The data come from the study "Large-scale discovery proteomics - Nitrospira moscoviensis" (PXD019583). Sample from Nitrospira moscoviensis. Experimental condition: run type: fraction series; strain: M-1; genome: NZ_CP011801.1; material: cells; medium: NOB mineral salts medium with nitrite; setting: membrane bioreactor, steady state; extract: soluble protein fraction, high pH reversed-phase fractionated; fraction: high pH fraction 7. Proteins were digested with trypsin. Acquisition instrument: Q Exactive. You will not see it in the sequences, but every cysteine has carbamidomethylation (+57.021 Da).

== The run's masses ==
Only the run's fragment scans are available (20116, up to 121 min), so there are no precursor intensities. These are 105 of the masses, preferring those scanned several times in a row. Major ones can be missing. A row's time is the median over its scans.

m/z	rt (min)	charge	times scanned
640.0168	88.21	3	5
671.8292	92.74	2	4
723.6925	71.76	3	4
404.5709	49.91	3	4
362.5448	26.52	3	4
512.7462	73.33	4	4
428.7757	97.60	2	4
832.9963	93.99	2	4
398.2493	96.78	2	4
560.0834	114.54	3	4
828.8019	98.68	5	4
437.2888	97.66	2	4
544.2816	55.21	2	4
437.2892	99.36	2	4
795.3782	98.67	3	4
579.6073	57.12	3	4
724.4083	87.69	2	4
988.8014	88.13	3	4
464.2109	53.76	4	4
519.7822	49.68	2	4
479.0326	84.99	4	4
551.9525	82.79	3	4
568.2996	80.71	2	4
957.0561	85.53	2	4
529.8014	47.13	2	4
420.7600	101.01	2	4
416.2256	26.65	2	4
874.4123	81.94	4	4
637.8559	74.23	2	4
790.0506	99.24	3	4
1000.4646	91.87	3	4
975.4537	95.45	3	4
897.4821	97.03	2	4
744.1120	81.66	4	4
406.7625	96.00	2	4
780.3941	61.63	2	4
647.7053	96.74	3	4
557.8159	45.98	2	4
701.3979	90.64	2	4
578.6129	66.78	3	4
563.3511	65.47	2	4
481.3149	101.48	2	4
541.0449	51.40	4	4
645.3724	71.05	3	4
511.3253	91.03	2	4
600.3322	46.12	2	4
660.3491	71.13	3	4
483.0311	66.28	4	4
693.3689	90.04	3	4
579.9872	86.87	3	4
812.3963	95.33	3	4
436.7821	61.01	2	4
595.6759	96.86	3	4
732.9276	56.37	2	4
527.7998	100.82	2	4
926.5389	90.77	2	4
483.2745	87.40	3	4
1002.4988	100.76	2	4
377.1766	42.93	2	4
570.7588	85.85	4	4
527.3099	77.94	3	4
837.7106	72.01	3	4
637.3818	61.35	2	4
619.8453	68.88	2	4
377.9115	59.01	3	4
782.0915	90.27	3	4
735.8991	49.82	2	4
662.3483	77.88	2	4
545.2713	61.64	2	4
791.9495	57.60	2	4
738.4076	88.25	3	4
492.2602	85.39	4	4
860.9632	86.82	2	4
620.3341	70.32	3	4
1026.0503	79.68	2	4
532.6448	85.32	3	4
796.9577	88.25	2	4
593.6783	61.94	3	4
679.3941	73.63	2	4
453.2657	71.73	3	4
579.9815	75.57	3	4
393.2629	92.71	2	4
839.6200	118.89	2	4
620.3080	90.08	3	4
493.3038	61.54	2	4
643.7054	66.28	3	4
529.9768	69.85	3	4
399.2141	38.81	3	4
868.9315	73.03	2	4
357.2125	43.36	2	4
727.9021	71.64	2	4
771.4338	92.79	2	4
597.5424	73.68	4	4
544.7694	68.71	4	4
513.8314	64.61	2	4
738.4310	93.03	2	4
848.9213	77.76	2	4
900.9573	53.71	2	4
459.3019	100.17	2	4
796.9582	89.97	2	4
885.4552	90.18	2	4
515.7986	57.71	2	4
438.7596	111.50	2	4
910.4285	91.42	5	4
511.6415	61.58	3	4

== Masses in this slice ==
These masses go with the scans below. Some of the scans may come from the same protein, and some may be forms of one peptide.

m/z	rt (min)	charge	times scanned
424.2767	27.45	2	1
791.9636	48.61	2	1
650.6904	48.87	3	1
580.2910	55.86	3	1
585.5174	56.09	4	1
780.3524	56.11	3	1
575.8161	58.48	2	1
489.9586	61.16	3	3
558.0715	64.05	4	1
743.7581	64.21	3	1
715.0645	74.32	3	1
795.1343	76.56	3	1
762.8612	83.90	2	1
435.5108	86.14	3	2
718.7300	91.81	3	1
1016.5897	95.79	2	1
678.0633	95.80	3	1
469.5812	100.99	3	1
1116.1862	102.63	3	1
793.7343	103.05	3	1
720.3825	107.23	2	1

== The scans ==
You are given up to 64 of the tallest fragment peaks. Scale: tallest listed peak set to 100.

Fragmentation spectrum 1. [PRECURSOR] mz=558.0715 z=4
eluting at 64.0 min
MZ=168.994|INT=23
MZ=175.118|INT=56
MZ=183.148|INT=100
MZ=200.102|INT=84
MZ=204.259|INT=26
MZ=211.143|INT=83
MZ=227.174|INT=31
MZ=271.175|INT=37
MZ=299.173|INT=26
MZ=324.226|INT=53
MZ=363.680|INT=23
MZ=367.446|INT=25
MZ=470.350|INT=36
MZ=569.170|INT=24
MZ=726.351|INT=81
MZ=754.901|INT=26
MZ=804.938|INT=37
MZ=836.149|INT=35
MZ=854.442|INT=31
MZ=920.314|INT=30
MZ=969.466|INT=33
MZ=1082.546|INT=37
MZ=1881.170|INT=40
Best hit: AAGVPLIVAINKIDKPGANPDR (highly likely)
Source protein: Translation initiation factor IF-2 (infB, A0A0K2GJQ7)
Ion assignments: y1 at 175.118 | int. PL-CO at 183.148 | b3 at 200.102 | int. PL at 211.143 | int. LI at 227.174 | a4 at 271.175 | b4 at 299.173 | int. PLI at 324.226 | y7++ at 363.680 | y7 at 726.351 | y14++ at 754.901 | y8 at 854.442 | y9 at 969.466 | y10 at 1082.546

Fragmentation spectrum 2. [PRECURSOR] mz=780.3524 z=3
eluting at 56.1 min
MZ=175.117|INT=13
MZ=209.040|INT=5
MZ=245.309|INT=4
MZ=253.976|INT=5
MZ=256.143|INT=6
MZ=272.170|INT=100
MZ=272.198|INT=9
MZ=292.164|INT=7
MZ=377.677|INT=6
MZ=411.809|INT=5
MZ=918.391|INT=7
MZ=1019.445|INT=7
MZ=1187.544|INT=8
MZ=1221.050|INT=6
Best hit: YKEFMSATGHPAPAYWDDPR (highly likely)
Source protein: Sulfatase-modifying factor enzyme-like domain-containing protein (NITMOv2_0132, A0A0K2G7I8)
Ion assignments: y1 at 175.117 | y2 at 272.170 | b2 at 292.164 | y8 at 1019.445 | y10 at 1187.544

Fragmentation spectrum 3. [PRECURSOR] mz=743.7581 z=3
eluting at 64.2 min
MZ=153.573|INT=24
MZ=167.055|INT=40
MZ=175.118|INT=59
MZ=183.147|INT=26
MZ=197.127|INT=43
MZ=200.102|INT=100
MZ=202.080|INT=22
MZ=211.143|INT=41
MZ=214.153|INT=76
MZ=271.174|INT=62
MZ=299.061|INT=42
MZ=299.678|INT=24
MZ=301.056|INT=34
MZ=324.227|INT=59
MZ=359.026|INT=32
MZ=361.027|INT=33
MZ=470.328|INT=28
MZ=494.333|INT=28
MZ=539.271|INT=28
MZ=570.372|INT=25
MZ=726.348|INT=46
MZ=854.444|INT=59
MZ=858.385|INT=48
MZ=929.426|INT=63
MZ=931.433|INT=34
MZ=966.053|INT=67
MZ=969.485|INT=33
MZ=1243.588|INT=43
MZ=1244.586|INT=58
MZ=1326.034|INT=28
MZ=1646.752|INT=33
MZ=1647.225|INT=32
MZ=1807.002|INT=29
The same neutral mass as scan 1, in a different charge state and at about the same time. The peaks in common include scan 1's b3, y1, y7 and y8.
Best hit: AAGVPLIVAINKIDKPGANPDR (highly likely)
Source protein: Translation initiation factor IF-2 (infB, A0A0K2GJQ7)
Ion assignments: y1 at 175.118 | b3 at 200.102 | int. PLI at 324.227 | int. PLIVA at 494.333 | y7 at 726.348 | y8 at 854.444 | y18++ at 966.053

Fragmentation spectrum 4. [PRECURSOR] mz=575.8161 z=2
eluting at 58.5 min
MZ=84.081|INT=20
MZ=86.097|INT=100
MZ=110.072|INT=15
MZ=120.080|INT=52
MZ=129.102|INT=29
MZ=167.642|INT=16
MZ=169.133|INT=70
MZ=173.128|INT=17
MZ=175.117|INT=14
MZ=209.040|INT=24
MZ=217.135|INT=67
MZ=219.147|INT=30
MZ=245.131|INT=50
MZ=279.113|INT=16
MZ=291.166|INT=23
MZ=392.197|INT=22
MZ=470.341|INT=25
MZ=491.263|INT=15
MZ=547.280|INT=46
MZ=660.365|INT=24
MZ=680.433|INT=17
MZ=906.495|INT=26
Best hit: IMFVLGGAASGK (highly likely)
Source protein: Adenosylcobinamide kinase (cobU, A0A0K2GBB1)
Ion assignments: immonium K-NH3 at 84.081 | immonium L/I at 86.097 | immonium F at 120.080 | y1-H2O at 129.102 | a2 at 217.135 | b2 at 245.131 | int. MF at 279.113 | y3 at 291.166 | b3 at 392.197 | b4 at 491.263 | y7 at 547.280 | y8 at 660.365 | y10 at 906.495

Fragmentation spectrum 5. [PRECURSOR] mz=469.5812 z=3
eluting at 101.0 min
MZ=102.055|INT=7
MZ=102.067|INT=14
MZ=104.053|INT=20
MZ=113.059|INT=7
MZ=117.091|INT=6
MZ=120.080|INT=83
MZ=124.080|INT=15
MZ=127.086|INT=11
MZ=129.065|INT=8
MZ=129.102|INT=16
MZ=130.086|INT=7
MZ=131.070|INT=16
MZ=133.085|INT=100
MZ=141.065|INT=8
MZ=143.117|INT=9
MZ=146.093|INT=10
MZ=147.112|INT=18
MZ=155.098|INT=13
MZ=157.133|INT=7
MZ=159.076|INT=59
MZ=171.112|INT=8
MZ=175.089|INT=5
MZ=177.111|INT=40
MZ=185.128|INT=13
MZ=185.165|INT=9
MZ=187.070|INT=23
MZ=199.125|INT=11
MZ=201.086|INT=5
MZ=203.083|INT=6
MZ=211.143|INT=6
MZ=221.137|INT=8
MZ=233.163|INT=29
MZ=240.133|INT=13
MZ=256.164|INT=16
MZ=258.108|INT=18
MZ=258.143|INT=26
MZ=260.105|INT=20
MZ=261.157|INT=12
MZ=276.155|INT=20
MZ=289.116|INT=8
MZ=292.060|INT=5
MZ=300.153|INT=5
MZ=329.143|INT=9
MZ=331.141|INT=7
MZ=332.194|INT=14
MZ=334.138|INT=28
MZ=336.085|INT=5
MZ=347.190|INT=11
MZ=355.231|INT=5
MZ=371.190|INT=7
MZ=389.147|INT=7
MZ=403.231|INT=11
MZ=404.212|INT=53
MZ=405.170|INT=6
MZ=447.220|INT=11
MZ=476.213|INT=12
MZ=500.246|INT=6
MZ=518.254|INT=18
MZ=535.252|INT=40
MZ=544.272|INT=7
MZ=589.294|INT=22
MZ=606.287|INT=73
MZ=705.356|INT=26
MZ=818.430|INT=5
Best hit: DAFIAALVAMGAEK (almost certain)
Source protein: Sulfatase-modifying factor enzyme-like domain-containing protein (NITMOv2_0132, A0A0K2G7I8)
Ion assignments: immonium E at 102.055 | immonium M at 104.053 | immonium F at 120.080 | int. GA at 129.065 | y1-H2O at 129.102 | y1-NH3 at 130.086 | int. VA-CO at 143.117 | y1 at 147.112 | int. IA-CO at 157.133 | a2 at 159.076 | int. VA at 171.112 | int. AM-CO at 175.089 | int. IA at 185.128 | b2 at 187.070 | int. AE at 201.086 | int. AM at 203.083 | int. FI-CO at 233.163 | int. IAA at 256.164 | int. GAE at 258.108 | y2-H2O at 258.143 | int. AMG at 260.105 | int. FI at 261.157 | y2 at 276.155 | int. AMGA at 331.141 | int. AFI at 332.194 | b3 at 334.138 | y3 at 347.190 | int. AALV at 355.231 | int. MGAE at 389.147 | int. AFIA at 403.231 | y4 at 404.212 | b4 at 447.220 | b5-H2O at 500.246 | b5 at 518.254 | y5 at 535.252 | b6 at 589.294 | y6 at 606.287 | y7 at 705.356

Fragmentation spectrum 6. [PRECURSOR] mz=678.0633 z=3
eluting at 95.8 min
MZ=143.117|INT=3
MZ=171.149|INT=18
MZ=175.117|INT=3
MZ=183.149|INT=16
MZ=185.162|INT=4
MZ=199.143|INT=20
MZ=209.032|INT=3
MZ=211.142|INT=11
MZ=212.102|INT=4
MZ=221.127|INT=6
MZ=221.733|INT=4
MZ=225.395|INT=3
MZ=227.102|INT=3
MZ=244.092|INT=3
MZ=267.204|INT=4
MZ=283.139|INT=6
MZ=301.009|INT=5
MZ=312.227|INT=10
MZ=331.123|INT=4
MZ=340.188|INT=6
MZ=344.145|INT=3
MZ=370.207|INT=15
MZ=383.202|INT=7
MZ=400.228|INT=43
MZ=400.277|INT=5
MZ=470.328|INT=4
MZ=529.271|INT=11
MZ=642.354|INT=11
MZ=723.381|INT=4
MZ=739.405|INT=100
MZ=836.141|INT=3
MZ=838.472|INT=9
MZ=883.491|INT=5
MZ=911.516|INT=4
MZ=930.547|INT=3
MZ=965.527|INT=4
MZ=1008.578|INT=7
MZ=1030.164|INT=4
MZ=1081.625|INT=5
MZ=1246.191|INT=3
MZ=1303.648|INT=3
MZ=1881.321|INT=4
Best hit: VVIVSNELGLGLVPLEPAGR (almost certain)
Source protein: Adenosylcobinamide kinase (cobU, A0A0K2GBB1)
Ion assignments: a2 at 171.149 | y1 at 175.117 | int. PL-CO at 183.149 | b2 at 199.143 | int. PL at 211.142 | int. EP at 227.102 | int. NE at 244.092 | b3 at 312.227 | int. SNE at 331.123 | y7++ at 370.207 | y4-NH3 at 383.202 | y4 at 400.228 | y5 at 529.271 | y6 at 642.354 | y7 at 739.405 | y8 at 838.472 | b9 at 911.516 | y10 at 1008.578 | b11 at 1081.625

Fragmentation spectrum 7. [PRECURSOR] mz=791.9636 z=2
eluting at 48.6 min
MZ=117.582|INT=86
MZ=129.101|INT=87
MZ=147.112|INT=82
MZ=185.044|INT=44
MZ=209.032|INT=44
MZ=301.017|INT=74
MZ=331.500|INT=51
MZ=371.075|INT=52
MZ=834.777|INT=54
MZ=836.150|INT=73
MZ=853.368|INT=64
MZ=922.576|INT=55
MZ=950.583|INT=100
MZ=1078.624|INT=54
Best hit: GRGPVATVLVQSGTLK (about even)
Source protein: Translation initiation factor IF-2 (infB, A0A0K2GJQ7), if the peptide is right
Ion assignments: y1-H2O at 129.101 | y1 at 147.112 | b10 at 950.583 | b11 at 1078.624

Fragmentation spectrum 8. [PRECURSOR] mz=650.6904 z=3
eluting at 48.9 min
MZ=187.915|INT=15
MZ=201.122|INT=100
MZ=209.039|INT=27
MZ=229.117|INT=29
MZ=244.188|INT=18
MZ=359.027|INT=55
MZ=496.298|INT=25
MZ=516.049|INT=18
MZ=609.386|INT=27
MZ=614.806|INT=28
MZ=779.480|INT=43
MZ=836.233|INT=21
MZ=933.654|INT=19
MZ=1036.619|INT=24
Best hit: DIVGHPSHATGVGLLLHAR (highly likely)
Source protein: Cell division protein FtsA (ftsA, A0A0K2G7Y0)
Ion assignments: a2 at 201.122 | b2 at 229.117 | y4 at 496.298 | y5 at 609.386 | b13++ at 614.806 | y7 at 779.480 | y10 at 1036.619

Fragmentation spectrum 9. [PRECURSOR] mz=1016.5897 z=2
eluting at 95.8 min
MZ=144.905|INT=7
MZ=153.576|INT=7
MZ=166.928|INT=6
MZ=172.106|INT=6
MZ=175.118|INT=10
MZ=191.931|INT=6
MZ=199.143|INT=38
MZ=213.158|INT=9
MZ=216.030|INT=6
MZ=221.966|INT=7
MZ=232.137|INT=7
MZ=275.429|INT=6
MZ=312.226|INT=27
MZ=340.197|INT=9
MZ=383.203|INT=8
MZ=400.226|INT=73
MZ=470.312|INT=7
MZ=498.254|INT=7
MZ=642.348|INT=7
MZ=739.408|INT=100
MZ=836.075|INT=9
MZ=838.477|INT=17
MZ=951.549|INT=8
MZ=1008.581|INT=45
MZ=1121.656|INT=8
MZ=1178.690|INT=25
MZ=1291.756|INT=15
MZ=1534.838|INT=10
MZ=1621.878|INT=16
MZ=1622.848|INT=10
Same neutral mass as scan 6, in a different charge state and at about the same time. The peaks in common include that scan's b2, b3, y1, y4, y6, y7, y8 and y10.
Best hit: VVIVSNELGLGLVPLEPAGR (almost certain)
Source protein: Adenosylcobinamide kinase (cobU, A0A0K2GBB1)
Ion assignments: y1 at 175.118 | b2 at 199.143 | int. VI at 213.158 | y2 at 232.137 | b3 at 312.226 | y4-NH3 at 383.203 | y4 at 400.226 | y6 at 642.348 | y7 at 739.408 | y8 at 838.477 | y9 at 951.549 | y10 at 1008.581 | y11 at 1121.656 | y12 at 1178.690 | y13 at 1291.756 | y15 at 1534.838 | y16 at 1621.878

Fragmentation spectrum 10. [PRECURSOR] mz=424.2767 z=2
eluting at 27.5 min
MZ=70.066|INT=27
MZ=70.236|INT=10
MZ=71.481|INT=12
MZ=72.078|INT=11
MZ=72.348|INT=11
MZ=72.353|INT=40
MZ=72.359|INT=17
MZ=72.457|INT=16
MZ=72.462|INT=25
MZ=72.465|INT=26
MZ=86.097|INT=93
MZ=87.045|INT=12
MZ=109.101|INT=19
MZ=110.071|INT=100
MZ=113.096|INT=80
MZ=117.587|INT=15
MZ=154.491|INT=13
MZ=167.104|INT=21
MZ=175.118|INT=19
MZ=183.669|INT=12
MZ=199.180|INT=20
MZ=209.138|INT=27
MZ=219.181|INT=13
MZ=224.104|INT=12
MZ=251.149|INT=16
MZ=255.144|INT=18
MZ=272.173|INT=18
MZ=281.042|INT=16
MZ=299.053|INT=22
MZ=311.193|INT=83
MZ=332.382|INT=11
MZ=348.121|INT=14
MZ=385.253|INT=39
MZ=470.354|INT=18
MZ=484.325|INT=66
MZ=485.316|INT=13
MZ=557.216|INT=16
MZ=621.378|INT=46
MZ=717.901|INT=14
Best hit: ILHVLPR (almost certain)
Source protein: Cell division protein FtsA (ftsA, A0A0K2G7Y0)
Ion assignments: immonium P at 70.066 | immonium V at 72.078 | immonium L/I at 86.097 | immonium H at 110.071 | y1 at 175.118 | a2 at 199.180 | int. LH at 251.149 | y2-NH3 at 255.144 | y2 at 272.173 | y5++ at 311.193 | y3 at 385.253 | y4 at 484.325 | y5 at 621.378

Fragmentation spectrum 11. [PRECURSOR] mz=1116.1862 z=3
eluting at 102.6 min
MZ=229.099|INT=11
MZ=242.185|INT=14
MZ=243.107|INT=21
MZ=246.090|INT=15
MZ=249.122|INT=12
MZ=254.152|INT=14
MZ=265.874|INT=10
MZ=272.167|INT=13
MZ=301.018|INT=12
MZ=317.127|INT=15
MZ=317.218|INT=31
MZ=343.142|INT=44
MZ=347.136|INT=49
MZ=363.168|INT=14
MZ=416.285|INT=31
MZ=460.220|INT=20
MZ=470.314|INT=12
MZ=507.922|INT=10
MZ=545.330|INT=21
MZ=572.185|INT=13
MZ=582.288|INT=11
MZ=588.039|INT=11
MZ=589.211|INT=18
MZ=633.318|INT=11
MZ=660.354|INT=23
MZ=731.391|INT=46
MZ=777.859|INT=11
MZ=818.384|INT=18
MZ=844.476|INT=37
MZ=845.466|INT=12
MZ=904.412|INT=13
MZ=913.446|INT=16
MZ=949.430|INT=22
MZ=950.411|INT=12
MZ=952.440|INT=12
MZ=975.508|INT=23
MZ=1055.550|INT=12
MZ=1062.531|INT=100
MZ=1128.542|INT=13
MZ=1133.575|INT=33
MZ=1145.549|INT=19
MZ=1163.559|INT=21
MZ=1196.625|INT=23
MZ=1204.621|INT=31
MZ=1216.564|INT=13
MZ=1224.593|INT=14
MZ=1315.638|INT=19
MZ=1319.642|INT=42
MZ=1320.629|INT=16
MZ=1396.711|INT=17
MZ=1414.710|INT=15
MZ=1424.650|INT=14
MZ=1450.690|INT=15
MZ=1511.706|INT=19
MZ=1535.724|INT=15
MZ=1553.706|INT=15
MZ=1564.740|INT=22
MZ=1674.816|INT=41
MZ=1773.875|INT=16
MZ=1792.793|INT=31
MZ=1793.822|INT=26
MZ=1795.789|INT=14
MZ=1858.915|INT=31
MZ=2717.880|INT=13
Best hit: KLMEMGQMLTFNQPMNMDAASMIADEVGIK selected as M+2 (more likely than not); alternatively KLMEMGQMLTFNQ(deam)PMNMDAASMIADEVGIK selected as M+1 (less likely); alternatively KLMEMGQMLTFN(deam)QPMNMDAASMIADEVGIK selected as M+1 (less likely)
A deamidated peptide is hard to tell from a heavier isotope of the unmodified one.
Source protein: Translation initiation factor IF-2 (infB, A0A0K2GJQ7)
Ion assignments for the leading candidate: int. PM at 229.099 | b2 at 242.185 | int. NQ at 243.107 | int. MN at 246.090 | int. TF at 249.122 | int. MGQ at 317.127 | y3 at 317.218 | int. PMN at 343.142 | int. TFN at 363.168 | y4 at 416.285 | y5 at 545.330 | b10++ at 582.288 | int. PMNMD at 589.211 | b5 at 633.318 | y6 at 660.354 | y7 at 731.391 | b7 at 818.384 | y8 at 844.476 | b8 at 949.430 | y18-NH3++ at 952.440 | y9 at 975.508 | b9 at 1062.531 | y11 at 1133.575 | b10-H2O at 1145.549 | b10 at 1163.559 | y12 at 1204.621 | y13 at 1319.642 | b12 at 1424.650 | y14 at 1450.690 | b13-NH3 at 1535.724 | y15 at 1564.740 | y17 at 1792.793

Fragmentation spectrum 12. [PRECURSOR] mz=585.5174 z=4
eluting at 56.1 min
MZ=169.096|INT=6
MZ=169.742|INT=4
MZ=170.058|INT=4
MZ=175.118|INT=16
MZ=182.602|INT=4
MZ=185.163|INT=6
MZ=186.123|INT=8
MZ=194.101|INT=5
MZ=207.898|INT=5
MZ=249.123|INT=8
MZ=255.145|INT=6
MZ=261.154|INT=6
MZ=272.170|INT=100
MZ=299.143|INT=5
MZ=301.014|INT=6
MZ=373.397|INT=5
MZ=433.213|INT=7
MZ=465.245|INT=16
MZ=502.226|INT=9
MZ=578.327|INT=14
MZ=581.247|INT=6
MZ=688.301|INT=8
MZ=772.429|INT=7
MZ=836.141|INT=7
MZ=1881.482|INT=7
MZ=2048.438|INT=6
Best hit: YKEFMSATGHPAPAYWDDPR (highly likely)
Source protein: Sulfatase-modifying factor enzyme-like domain-containing protein (NITMOv2_0132, A0A0K2G7I8)
Ion assignments: int. PA at 169.096 | y1 at 175.118 | y3++ at 194.101 | y2-NH3 at 255.145 | y2 at 272.170 | y4 at 502.226 | y5 at 688.301

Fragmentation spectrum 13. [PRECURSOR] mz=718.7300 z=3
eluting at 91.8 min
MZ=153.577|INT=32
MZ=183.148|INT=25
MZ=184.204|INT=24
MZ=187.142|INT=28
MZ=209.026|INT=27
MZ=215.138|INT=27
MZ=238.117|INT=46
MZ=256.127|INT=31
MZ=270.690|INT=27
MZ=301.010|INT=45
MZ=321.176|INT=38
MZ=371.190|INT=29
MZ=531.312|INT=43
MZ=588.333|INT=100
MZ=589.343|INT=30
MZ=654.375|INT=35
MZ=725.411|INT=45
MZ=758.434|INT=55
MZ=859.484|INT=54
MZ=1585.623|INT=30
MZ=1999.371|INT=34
Best hit: VAQELLAPGTMAITGLGPLSSK (highly likely)
Source protein: Putative zinc protease YmxG (ymxG, A0A0K2GIT6)
Ion assignments: int. IT-CO at 187.142 | int. IT at 215.138 | int. PGT-H2O at 238.117 | int. PGT at 256.127 | y3 at 321.176 | int. QEL at 371.190 | y5 at 531.312 | y6 at 588.333 | b6 at 654.375 | b7 at 725.411 | y8 at 758.434 | y9 at 859.484

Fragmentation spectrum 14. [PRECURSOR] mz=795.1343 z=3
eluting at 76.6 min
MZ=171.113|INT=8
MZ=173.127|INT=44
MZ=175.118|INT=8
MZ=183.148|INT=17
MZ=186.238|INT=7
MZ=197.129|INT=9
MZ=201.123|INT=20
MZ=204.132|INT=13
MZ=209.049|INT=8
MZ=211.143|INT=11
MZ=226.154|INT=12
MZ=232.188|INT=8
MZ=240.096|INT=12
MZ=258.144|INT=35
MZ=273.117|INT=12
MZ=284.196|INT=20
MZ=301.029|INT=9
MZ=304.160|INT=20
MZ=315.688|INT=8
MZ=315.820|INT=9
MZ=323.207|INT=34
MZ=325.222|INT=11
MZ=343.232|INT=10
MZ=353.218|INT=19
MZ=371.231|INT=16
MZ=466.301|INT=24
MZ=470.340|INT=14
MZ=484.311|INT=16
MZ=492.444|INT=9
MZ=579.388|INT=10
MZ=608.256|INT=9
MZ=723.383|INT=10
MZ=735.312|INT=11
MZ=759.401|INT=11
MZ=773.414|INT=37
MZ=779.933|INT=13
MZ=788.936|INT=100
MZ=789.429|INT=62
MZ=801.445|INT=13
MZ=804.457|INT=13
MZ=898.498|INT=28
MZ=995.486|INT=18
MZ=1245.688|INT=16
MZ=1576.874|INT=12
Best hit: TVGILIPLPPKPAEALPTAATQGK (highly likely)
Source protein: Putative Zn-dependent peptidase, M16 family (NITMOv2_4176, A0A0K2GHZ8)
Ion assignments: int. GI at 171.113 | a2 at 173.127 | int. IP-CO at 183.148 | b2 at 201.123 | y2 at 204.132 | int. IP at 211.143 | int. PK at 226.154 | b3 at 258.144 | int. GIL at 284.196 | int. PPK at 323.207 | a4 at 343.232 | b4-H2O at 353.218 | b4 at 371.231 | b5-H2O at 466.301 | b5 at 484.311 | b6-H2O at 579.388 | y8 at 773.414 | y16-H2O++ at 779.933 | y16++ at 788.936 | y16 at 1576.874

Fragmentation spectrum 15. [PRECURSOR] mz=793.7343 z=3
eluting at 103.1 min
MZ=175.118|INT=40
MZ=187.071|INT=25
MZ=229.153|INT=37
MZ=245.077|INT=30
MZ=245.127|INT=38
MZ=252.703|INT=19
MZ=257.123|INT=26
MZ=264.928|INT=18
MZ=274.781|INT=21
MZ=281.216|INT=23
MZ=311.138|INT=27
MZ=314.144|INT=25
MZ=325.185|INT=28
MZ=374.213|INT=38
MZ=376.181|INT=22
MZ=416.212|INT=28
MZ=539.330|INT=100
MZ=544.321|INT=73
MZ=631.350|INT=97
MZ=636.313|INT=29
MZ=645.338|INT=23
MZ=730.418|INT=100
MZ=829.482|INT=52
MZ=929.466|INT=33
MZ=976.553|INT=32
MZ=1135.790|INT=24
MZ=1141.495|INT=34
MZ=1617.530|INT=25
Best hit: ANQQIAAEADEVYFVVSGLAQR (highly likely)
Source protein: Adenosylcobinamide kinase (cobU, A0A0K2GBB1)
Ion assignments: y1 at 175.118 | int. AD at 187.071 | int. DE at 245.077 | int. QQ at 257.123 | int. YF at 311.138 | b3 at 314.144 | y3 at 374.213 | y5 at 544.321 | y6 at 631.350 | y7 at 730.418 | y8 at 829.482 | y9 at 976.553 | b11 at 1141.495

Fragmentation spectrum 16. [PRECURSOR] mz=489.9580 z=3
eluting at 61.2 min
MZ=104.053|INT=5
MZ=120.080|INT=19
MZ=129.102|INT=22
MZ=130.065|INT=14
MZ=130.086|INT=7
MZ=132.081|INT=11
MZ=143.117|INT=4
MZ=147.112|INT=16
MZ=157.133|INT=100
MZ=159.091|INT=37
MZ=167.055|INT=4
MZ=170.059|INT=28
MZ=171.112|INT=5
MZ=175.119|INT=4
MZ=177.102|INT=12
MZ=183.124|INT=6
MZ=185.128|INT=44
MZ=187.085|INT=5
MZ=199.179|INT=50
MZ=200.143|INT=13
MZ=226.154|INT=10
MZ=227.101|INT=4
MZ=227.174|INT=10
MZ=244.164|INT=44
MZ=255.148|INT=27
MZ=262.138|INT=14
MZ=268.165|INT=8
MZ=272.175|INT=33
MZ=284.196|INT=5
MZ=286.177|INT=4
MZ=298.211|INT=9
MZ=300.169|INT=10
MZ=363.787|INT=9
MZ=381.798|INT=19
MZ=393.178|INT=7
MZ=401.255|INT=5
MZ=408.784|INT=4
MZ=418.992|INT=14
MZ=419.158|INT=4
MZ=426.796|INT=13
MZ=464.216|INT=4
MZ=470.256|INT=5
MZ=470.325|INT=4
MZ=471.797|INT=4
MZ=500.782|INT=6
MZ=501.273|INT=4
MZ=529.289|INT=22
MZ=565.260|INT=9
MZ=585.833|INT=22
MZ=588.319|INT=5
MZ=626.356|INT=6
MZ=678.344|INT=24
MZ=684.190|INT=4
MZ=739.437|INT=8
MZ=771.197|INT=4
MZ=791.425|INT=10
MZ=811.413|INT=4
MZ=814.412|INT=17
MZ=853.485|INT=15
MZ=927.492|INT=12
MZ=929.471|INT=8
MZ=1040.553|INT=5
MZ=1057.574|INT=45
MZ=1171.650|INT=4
Best hit: AIIIGFNIRPEPK (almost certain)
Source protein: Translation initiation factor IF-2 (infB, A0A0K2GJQ7)
Ion assignments: immonium F at 120.080 | y1-H2O at 129.102 | y1-NH3 at 130.086 | int. IG-CO at 143.117 | y1 at 147.112 | a2 at 157.133 | int. IG at 171.112 | b2 at 185.128 | int. II-CO at 199.179 | y2-H2O at 226.154 | int. PE at 227.101 | int. II at 227.174 | y2 at 244.164 | int. IIG at 284.196 | b3 at 298.211 | y4 at 470.256 | y8++ at 500.782 | y9++ at 529.289 | y10++ at 585.833 | y5 at 626.356 | y6 at 739.437 | y7 at 853.485 | y9-NH3 at 1040.553 | y9 at 1057.574

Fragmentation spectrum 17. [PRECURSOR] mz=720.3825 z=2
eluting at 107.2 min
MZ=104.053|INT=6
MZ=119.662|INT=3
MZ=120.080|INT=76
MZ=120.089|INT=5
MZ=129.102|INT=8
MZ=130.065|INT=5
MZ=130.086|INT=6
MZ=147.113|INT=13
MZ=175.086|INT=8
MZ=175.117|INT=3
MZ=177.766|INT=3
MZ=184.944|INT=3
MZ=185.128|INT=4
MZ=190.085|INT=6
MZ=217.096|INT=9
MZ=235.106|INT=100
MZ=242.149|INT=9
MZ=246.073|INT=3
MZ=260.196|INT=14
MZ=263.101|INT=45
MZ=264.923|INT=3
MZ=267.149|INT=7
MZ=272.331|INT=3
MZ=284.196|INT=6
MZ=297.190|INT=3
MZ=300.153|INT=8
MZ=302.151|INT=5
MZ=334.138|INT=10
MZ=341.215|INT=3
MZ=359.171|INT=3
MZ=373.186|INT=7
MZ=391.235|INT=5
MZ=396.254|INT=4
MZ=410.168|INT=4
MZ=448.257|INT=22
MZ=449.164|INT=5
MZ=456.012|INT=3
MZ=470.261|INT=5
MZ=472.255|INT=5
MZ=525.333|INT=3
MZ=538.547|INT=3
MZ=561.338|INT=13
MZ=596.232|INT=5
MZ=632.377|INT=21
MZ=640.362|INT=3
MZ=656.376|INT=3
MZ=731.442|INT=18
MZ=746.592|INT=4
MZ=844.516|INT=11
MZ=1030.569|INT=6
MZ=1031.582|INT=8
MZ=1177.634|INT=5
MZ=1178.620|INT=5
Best hit: DFFDALVALGMLK (almost certain)
Source protein: Tetracenomycin polyketide synthesis 8-O-methyl transferase TcmO (tcmO, A0A0K2GC41)
Ion assignments: immonium M at 104.053 | immonium F at 120.080 | y1-H2O at 129.102 | y1-NH3 at 130.086 | y1 at 147.113 | int. AL at 185.128 | a2 at 235.106 | int. ALG at 242.149 | y2 at 260.196 | b2 at 263.101 | int. ALV at 284.196 | int. DAL at 300.153 | int. LGM at 302.151 | int. FDA at 334.138 | int. VALG at 341.215 | int. ALGM at 373.186 | y3 at 391.235 | b3 at 410.168 | y4 at 448.257 | y5 at 561.338 | b5 at 596.232 | y6 at 632.377 | y7 at 731.442

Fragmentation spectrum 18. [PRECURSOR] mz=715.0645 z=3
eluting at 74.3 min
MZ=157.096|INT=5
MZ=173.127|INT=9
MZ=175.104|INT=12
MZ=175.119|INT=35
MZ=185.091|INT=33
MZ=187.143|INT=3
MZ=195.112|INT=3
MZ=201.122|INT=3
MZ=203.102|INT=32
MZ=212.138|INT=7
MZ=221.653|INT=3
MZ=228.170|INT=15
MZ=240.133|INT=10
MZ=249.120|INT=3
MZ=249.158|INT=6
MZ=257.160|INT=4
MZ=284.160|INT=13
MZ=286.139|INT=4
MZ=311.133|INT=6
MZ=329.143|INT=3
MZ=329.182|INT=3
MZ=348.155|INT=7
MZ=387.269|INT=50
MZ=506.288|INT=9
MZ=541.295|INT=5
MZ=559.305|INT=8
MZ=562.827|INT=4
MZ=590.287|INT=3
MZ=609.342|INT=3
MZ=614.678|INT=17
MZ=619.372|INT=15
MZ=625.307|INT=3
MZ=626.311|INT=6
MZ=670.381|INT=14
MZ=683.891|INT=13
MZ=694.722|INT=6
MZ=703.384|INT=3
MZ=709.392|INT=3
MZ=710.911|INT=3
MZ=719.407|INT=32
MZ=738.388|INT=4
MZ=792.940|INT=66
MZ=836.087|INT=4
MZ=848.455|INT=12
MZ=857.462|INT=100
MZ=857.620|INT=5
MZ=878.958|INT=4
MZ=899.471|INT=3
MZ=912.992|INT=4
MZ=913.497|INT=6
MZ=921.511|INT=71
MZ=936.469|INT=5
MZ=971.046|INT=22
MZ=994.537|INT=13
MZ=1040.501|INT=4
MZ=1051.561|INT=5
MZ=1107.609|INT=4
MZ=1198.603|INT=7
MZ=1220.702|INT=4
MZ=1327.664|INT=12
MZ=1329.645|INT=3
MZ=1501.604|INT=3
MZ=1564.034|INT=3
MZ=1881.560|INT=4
Best hit: TTVKEFAELIGQRPADIVR (almost certain)
Source protein: Translation initiation factor IF-2 (infB, A0A0K2GJQ7)
Ion assignments: int. TV-CO at 173.127 | a2 at 175.104 | y1 at 175.119 | b2-H2O at 185.091 | int. TV at 201.122 | b2 at 203.102 | int. VK at 228.170 | y2-NH3 at 257.160 | b3-H2O at 284.160 | int. EFA at 348.155 | y3 at 387.269 | y9++ at 506.288 | b5-H2O at 541.295 | b5 at 559.305 | y10++ at 562.827 | y16+++ at 614.678 | y11++ at 619.372 | y6 at 670.381 | y12++ at 683.891 | prec-NH3+++ at 709.392 | y13++ at 719.407 | y14++ at 792.940 | y15-H2O++ at 848.455 | y15++ at 857.462 | b16++ at 878.958 | y16-NH3++ at 912.992 | y16-NH3++ isotope at 913.497 | y16++ at 921.511 | y17++ at 971.046 | y9-NH3 at 994.537 | y10-NH3 at 1107.609 | y11-NH3 at 1220.702

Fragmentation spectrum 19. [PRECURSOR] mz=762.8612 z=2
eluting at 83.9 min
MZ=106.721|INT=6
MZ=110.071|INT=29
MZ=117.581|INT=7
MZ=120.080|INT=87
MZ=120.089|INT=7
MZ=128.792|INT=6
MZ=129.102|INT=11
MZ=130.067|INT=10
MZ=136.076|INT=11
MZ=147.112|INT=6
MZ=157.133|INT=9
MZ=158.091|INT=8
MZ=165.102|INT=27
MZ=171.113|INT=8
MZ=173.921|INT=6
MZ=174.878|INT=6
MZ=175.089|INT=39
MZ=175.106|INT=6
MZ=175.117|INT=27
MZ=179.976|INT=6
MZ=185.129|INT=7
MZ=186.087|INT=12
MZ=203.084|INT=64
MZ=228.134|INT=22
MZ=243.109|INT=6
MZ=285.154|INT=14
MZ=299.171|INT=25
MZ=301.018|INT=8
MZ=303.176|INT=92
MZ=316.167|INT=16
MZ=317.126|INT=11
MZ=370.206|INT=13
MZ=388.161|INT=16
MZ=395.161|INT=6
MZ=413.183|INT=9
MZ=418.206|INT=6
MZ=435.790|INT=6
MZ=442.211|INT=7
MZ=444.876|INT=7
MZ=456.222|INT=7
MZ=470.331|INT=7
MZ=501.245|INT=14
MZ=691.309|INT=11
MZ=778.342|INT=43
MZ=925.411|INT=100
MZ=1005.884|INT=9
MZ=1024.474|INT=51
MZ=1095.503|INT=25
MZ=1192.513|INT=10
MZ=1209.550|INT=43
Best hit: none found

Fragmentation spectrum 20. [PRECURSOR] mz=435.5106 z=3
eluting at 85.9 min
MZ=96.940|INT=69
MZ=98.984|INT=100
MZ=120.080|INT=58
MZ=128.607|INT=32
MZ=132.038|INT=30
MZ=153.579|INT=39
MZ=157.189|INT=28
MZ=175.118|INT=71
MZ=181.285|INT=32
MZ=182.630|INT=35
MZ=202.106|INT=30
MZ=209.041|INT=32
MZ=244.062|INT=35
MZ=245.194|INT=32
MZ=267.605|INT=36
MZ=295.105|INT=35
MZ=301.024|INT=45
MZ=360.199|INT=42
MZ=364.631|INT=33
Best hit: unknown

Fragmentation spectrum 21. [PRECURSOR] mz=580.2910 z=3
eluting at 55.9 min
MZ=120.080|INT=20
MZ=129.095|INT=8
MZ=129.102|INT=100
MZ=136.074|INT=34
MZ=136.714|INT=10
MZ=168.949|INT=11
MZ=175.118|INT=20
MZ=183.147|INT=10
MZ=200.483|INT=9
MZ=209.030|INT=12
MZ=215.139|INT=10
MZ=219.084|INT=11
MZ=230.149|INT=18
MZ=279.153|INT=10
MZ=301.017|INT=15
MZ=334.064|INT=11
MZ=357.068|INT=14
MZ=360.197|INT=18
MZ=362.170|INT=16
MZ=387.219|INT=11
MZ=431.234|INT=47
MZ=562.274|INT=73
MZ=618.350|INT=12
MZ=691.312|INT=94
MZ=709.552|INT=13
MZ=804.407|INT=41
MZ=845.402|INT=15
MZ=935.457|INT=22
Best hit: TKPTYVGGMLEMANAR (highly likely)
Source protein: Tetracenomycin polyketide synthesis 8-O-methyl transferase TcmO (tcmO, A0A0K2GC41)
Ion assignments: immonium Y at 136.074 | y1 at 175.118 | b2 at 230.149 | y3 at 360.197 | int. PTY at 362.170 | y4 at 431.234 | y5 at 562.274 | y6 at 691.312 | y7 at 804.407 | b9 at 935.457

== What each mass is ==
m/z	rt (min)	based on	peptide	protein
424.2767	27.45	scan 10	ILHVLPR	ftsA
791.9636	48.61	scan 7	GRGPVATVLVQSGTLK (uncertain)	infB, if the peptide is right
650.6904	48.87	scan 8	DIVGHPSHATGVGLLLHAR	ftsA
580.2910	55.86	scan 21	TKPTYVGGMLEMANAR	tcmO
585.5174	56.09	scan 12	YKEFMSATGHPAPAYWDDPR	Sulfatase-modifying factor enzyme-like domain-containing protein (A0A0K2G7I8)
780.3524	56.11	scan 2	YKEFMSATGHPAPAYWDDPR	Sulfatase-modifying factor enzyme-like domain-containing protein (A0A0K2G7I8)
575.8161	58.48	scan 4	IMFVLGGAASGK	cobU
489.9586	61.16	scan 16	AIIIGFNIRPEPK	infB
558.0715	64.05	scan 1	AAGVPLIVAINKIDKPGANPDR	infB
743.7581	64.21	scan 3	AAGVPLIVAINKIDKPGANPDR	infB
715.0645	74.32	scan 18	TTVKEFAELIGQRPADIVR	infB
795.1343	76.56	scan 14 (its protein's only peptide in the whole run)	TVGILIPLPPKPAEALPTAATQGK	Putative Zn-dependent peptidase, M16 family (A0A0K2GHZ8) (rests on one peptide)
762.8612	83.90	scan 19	unlabelled	-
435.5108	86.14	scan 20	unlabelled	-
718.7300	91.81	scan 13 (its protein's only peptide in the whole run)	VAQELLAPGTMAITGLGPLSSK	ymxG (rests on one peptide)
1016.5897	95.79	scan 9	VVIVSNELGLGLVPLEPAGR	cobU
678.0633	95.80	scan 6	VVIVSNELGLGLVPLEPAGR	cobU
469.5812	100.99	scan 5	DAFIAALVAMGAEK	Sulfatase-modifying factor enzyme-like domain-containing protein (A0A0K2G7I8)
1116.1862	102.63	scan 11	KLMEMGQMLTFNQPMNMDAASMIADEVGIK selected as M+2 (uncertain)	infB
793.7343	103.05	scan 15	ANQQIAAEADEVYFVVSGLAQR	cobU
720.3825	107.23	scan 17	DFFDALVALGMLK	tcmO

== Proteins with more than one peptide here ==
- Scans 1, 3, 11, 16 and 18: 4 peptides of Translation initiation factor IF-2 (infB, A0A0K2GJQ7). These scans cover residues 262-310, 436-457 and 689-701 of its 838 residues. Scan 7 may belong here too.
- Scans 2, 5 and 12: 2 peptides of Sulfatase-modifying factor enzyme-like domain-containing protein (NITMOv2_0132, A0A0K2G7I8). These scans cover residues 75-94 and 273-286 of its 321 residues.
- Scans 4, 6, 9 and 15: 3 peptides of Adenosylcobinamide kinase (cobU, A0A0K2GBB1). These scans cover residues 9-20, 163-182 and 191-212 of its 214 residues.
- Scans 8 and 10: 2 peptides of Cell division protein FtsA (ftsA, A0A0K2G7Y0). These scans cover residues 129-135 and 364-382 of its 413 residues.
- Scans 17 and 21: 2 peptides of Tetracenomycin polyketide synthesis 8-O-methyl transferase TcmO (tcmO, A0A0K2GC41). These scans cover residues 59-71 and 90-105 of its 337 residues.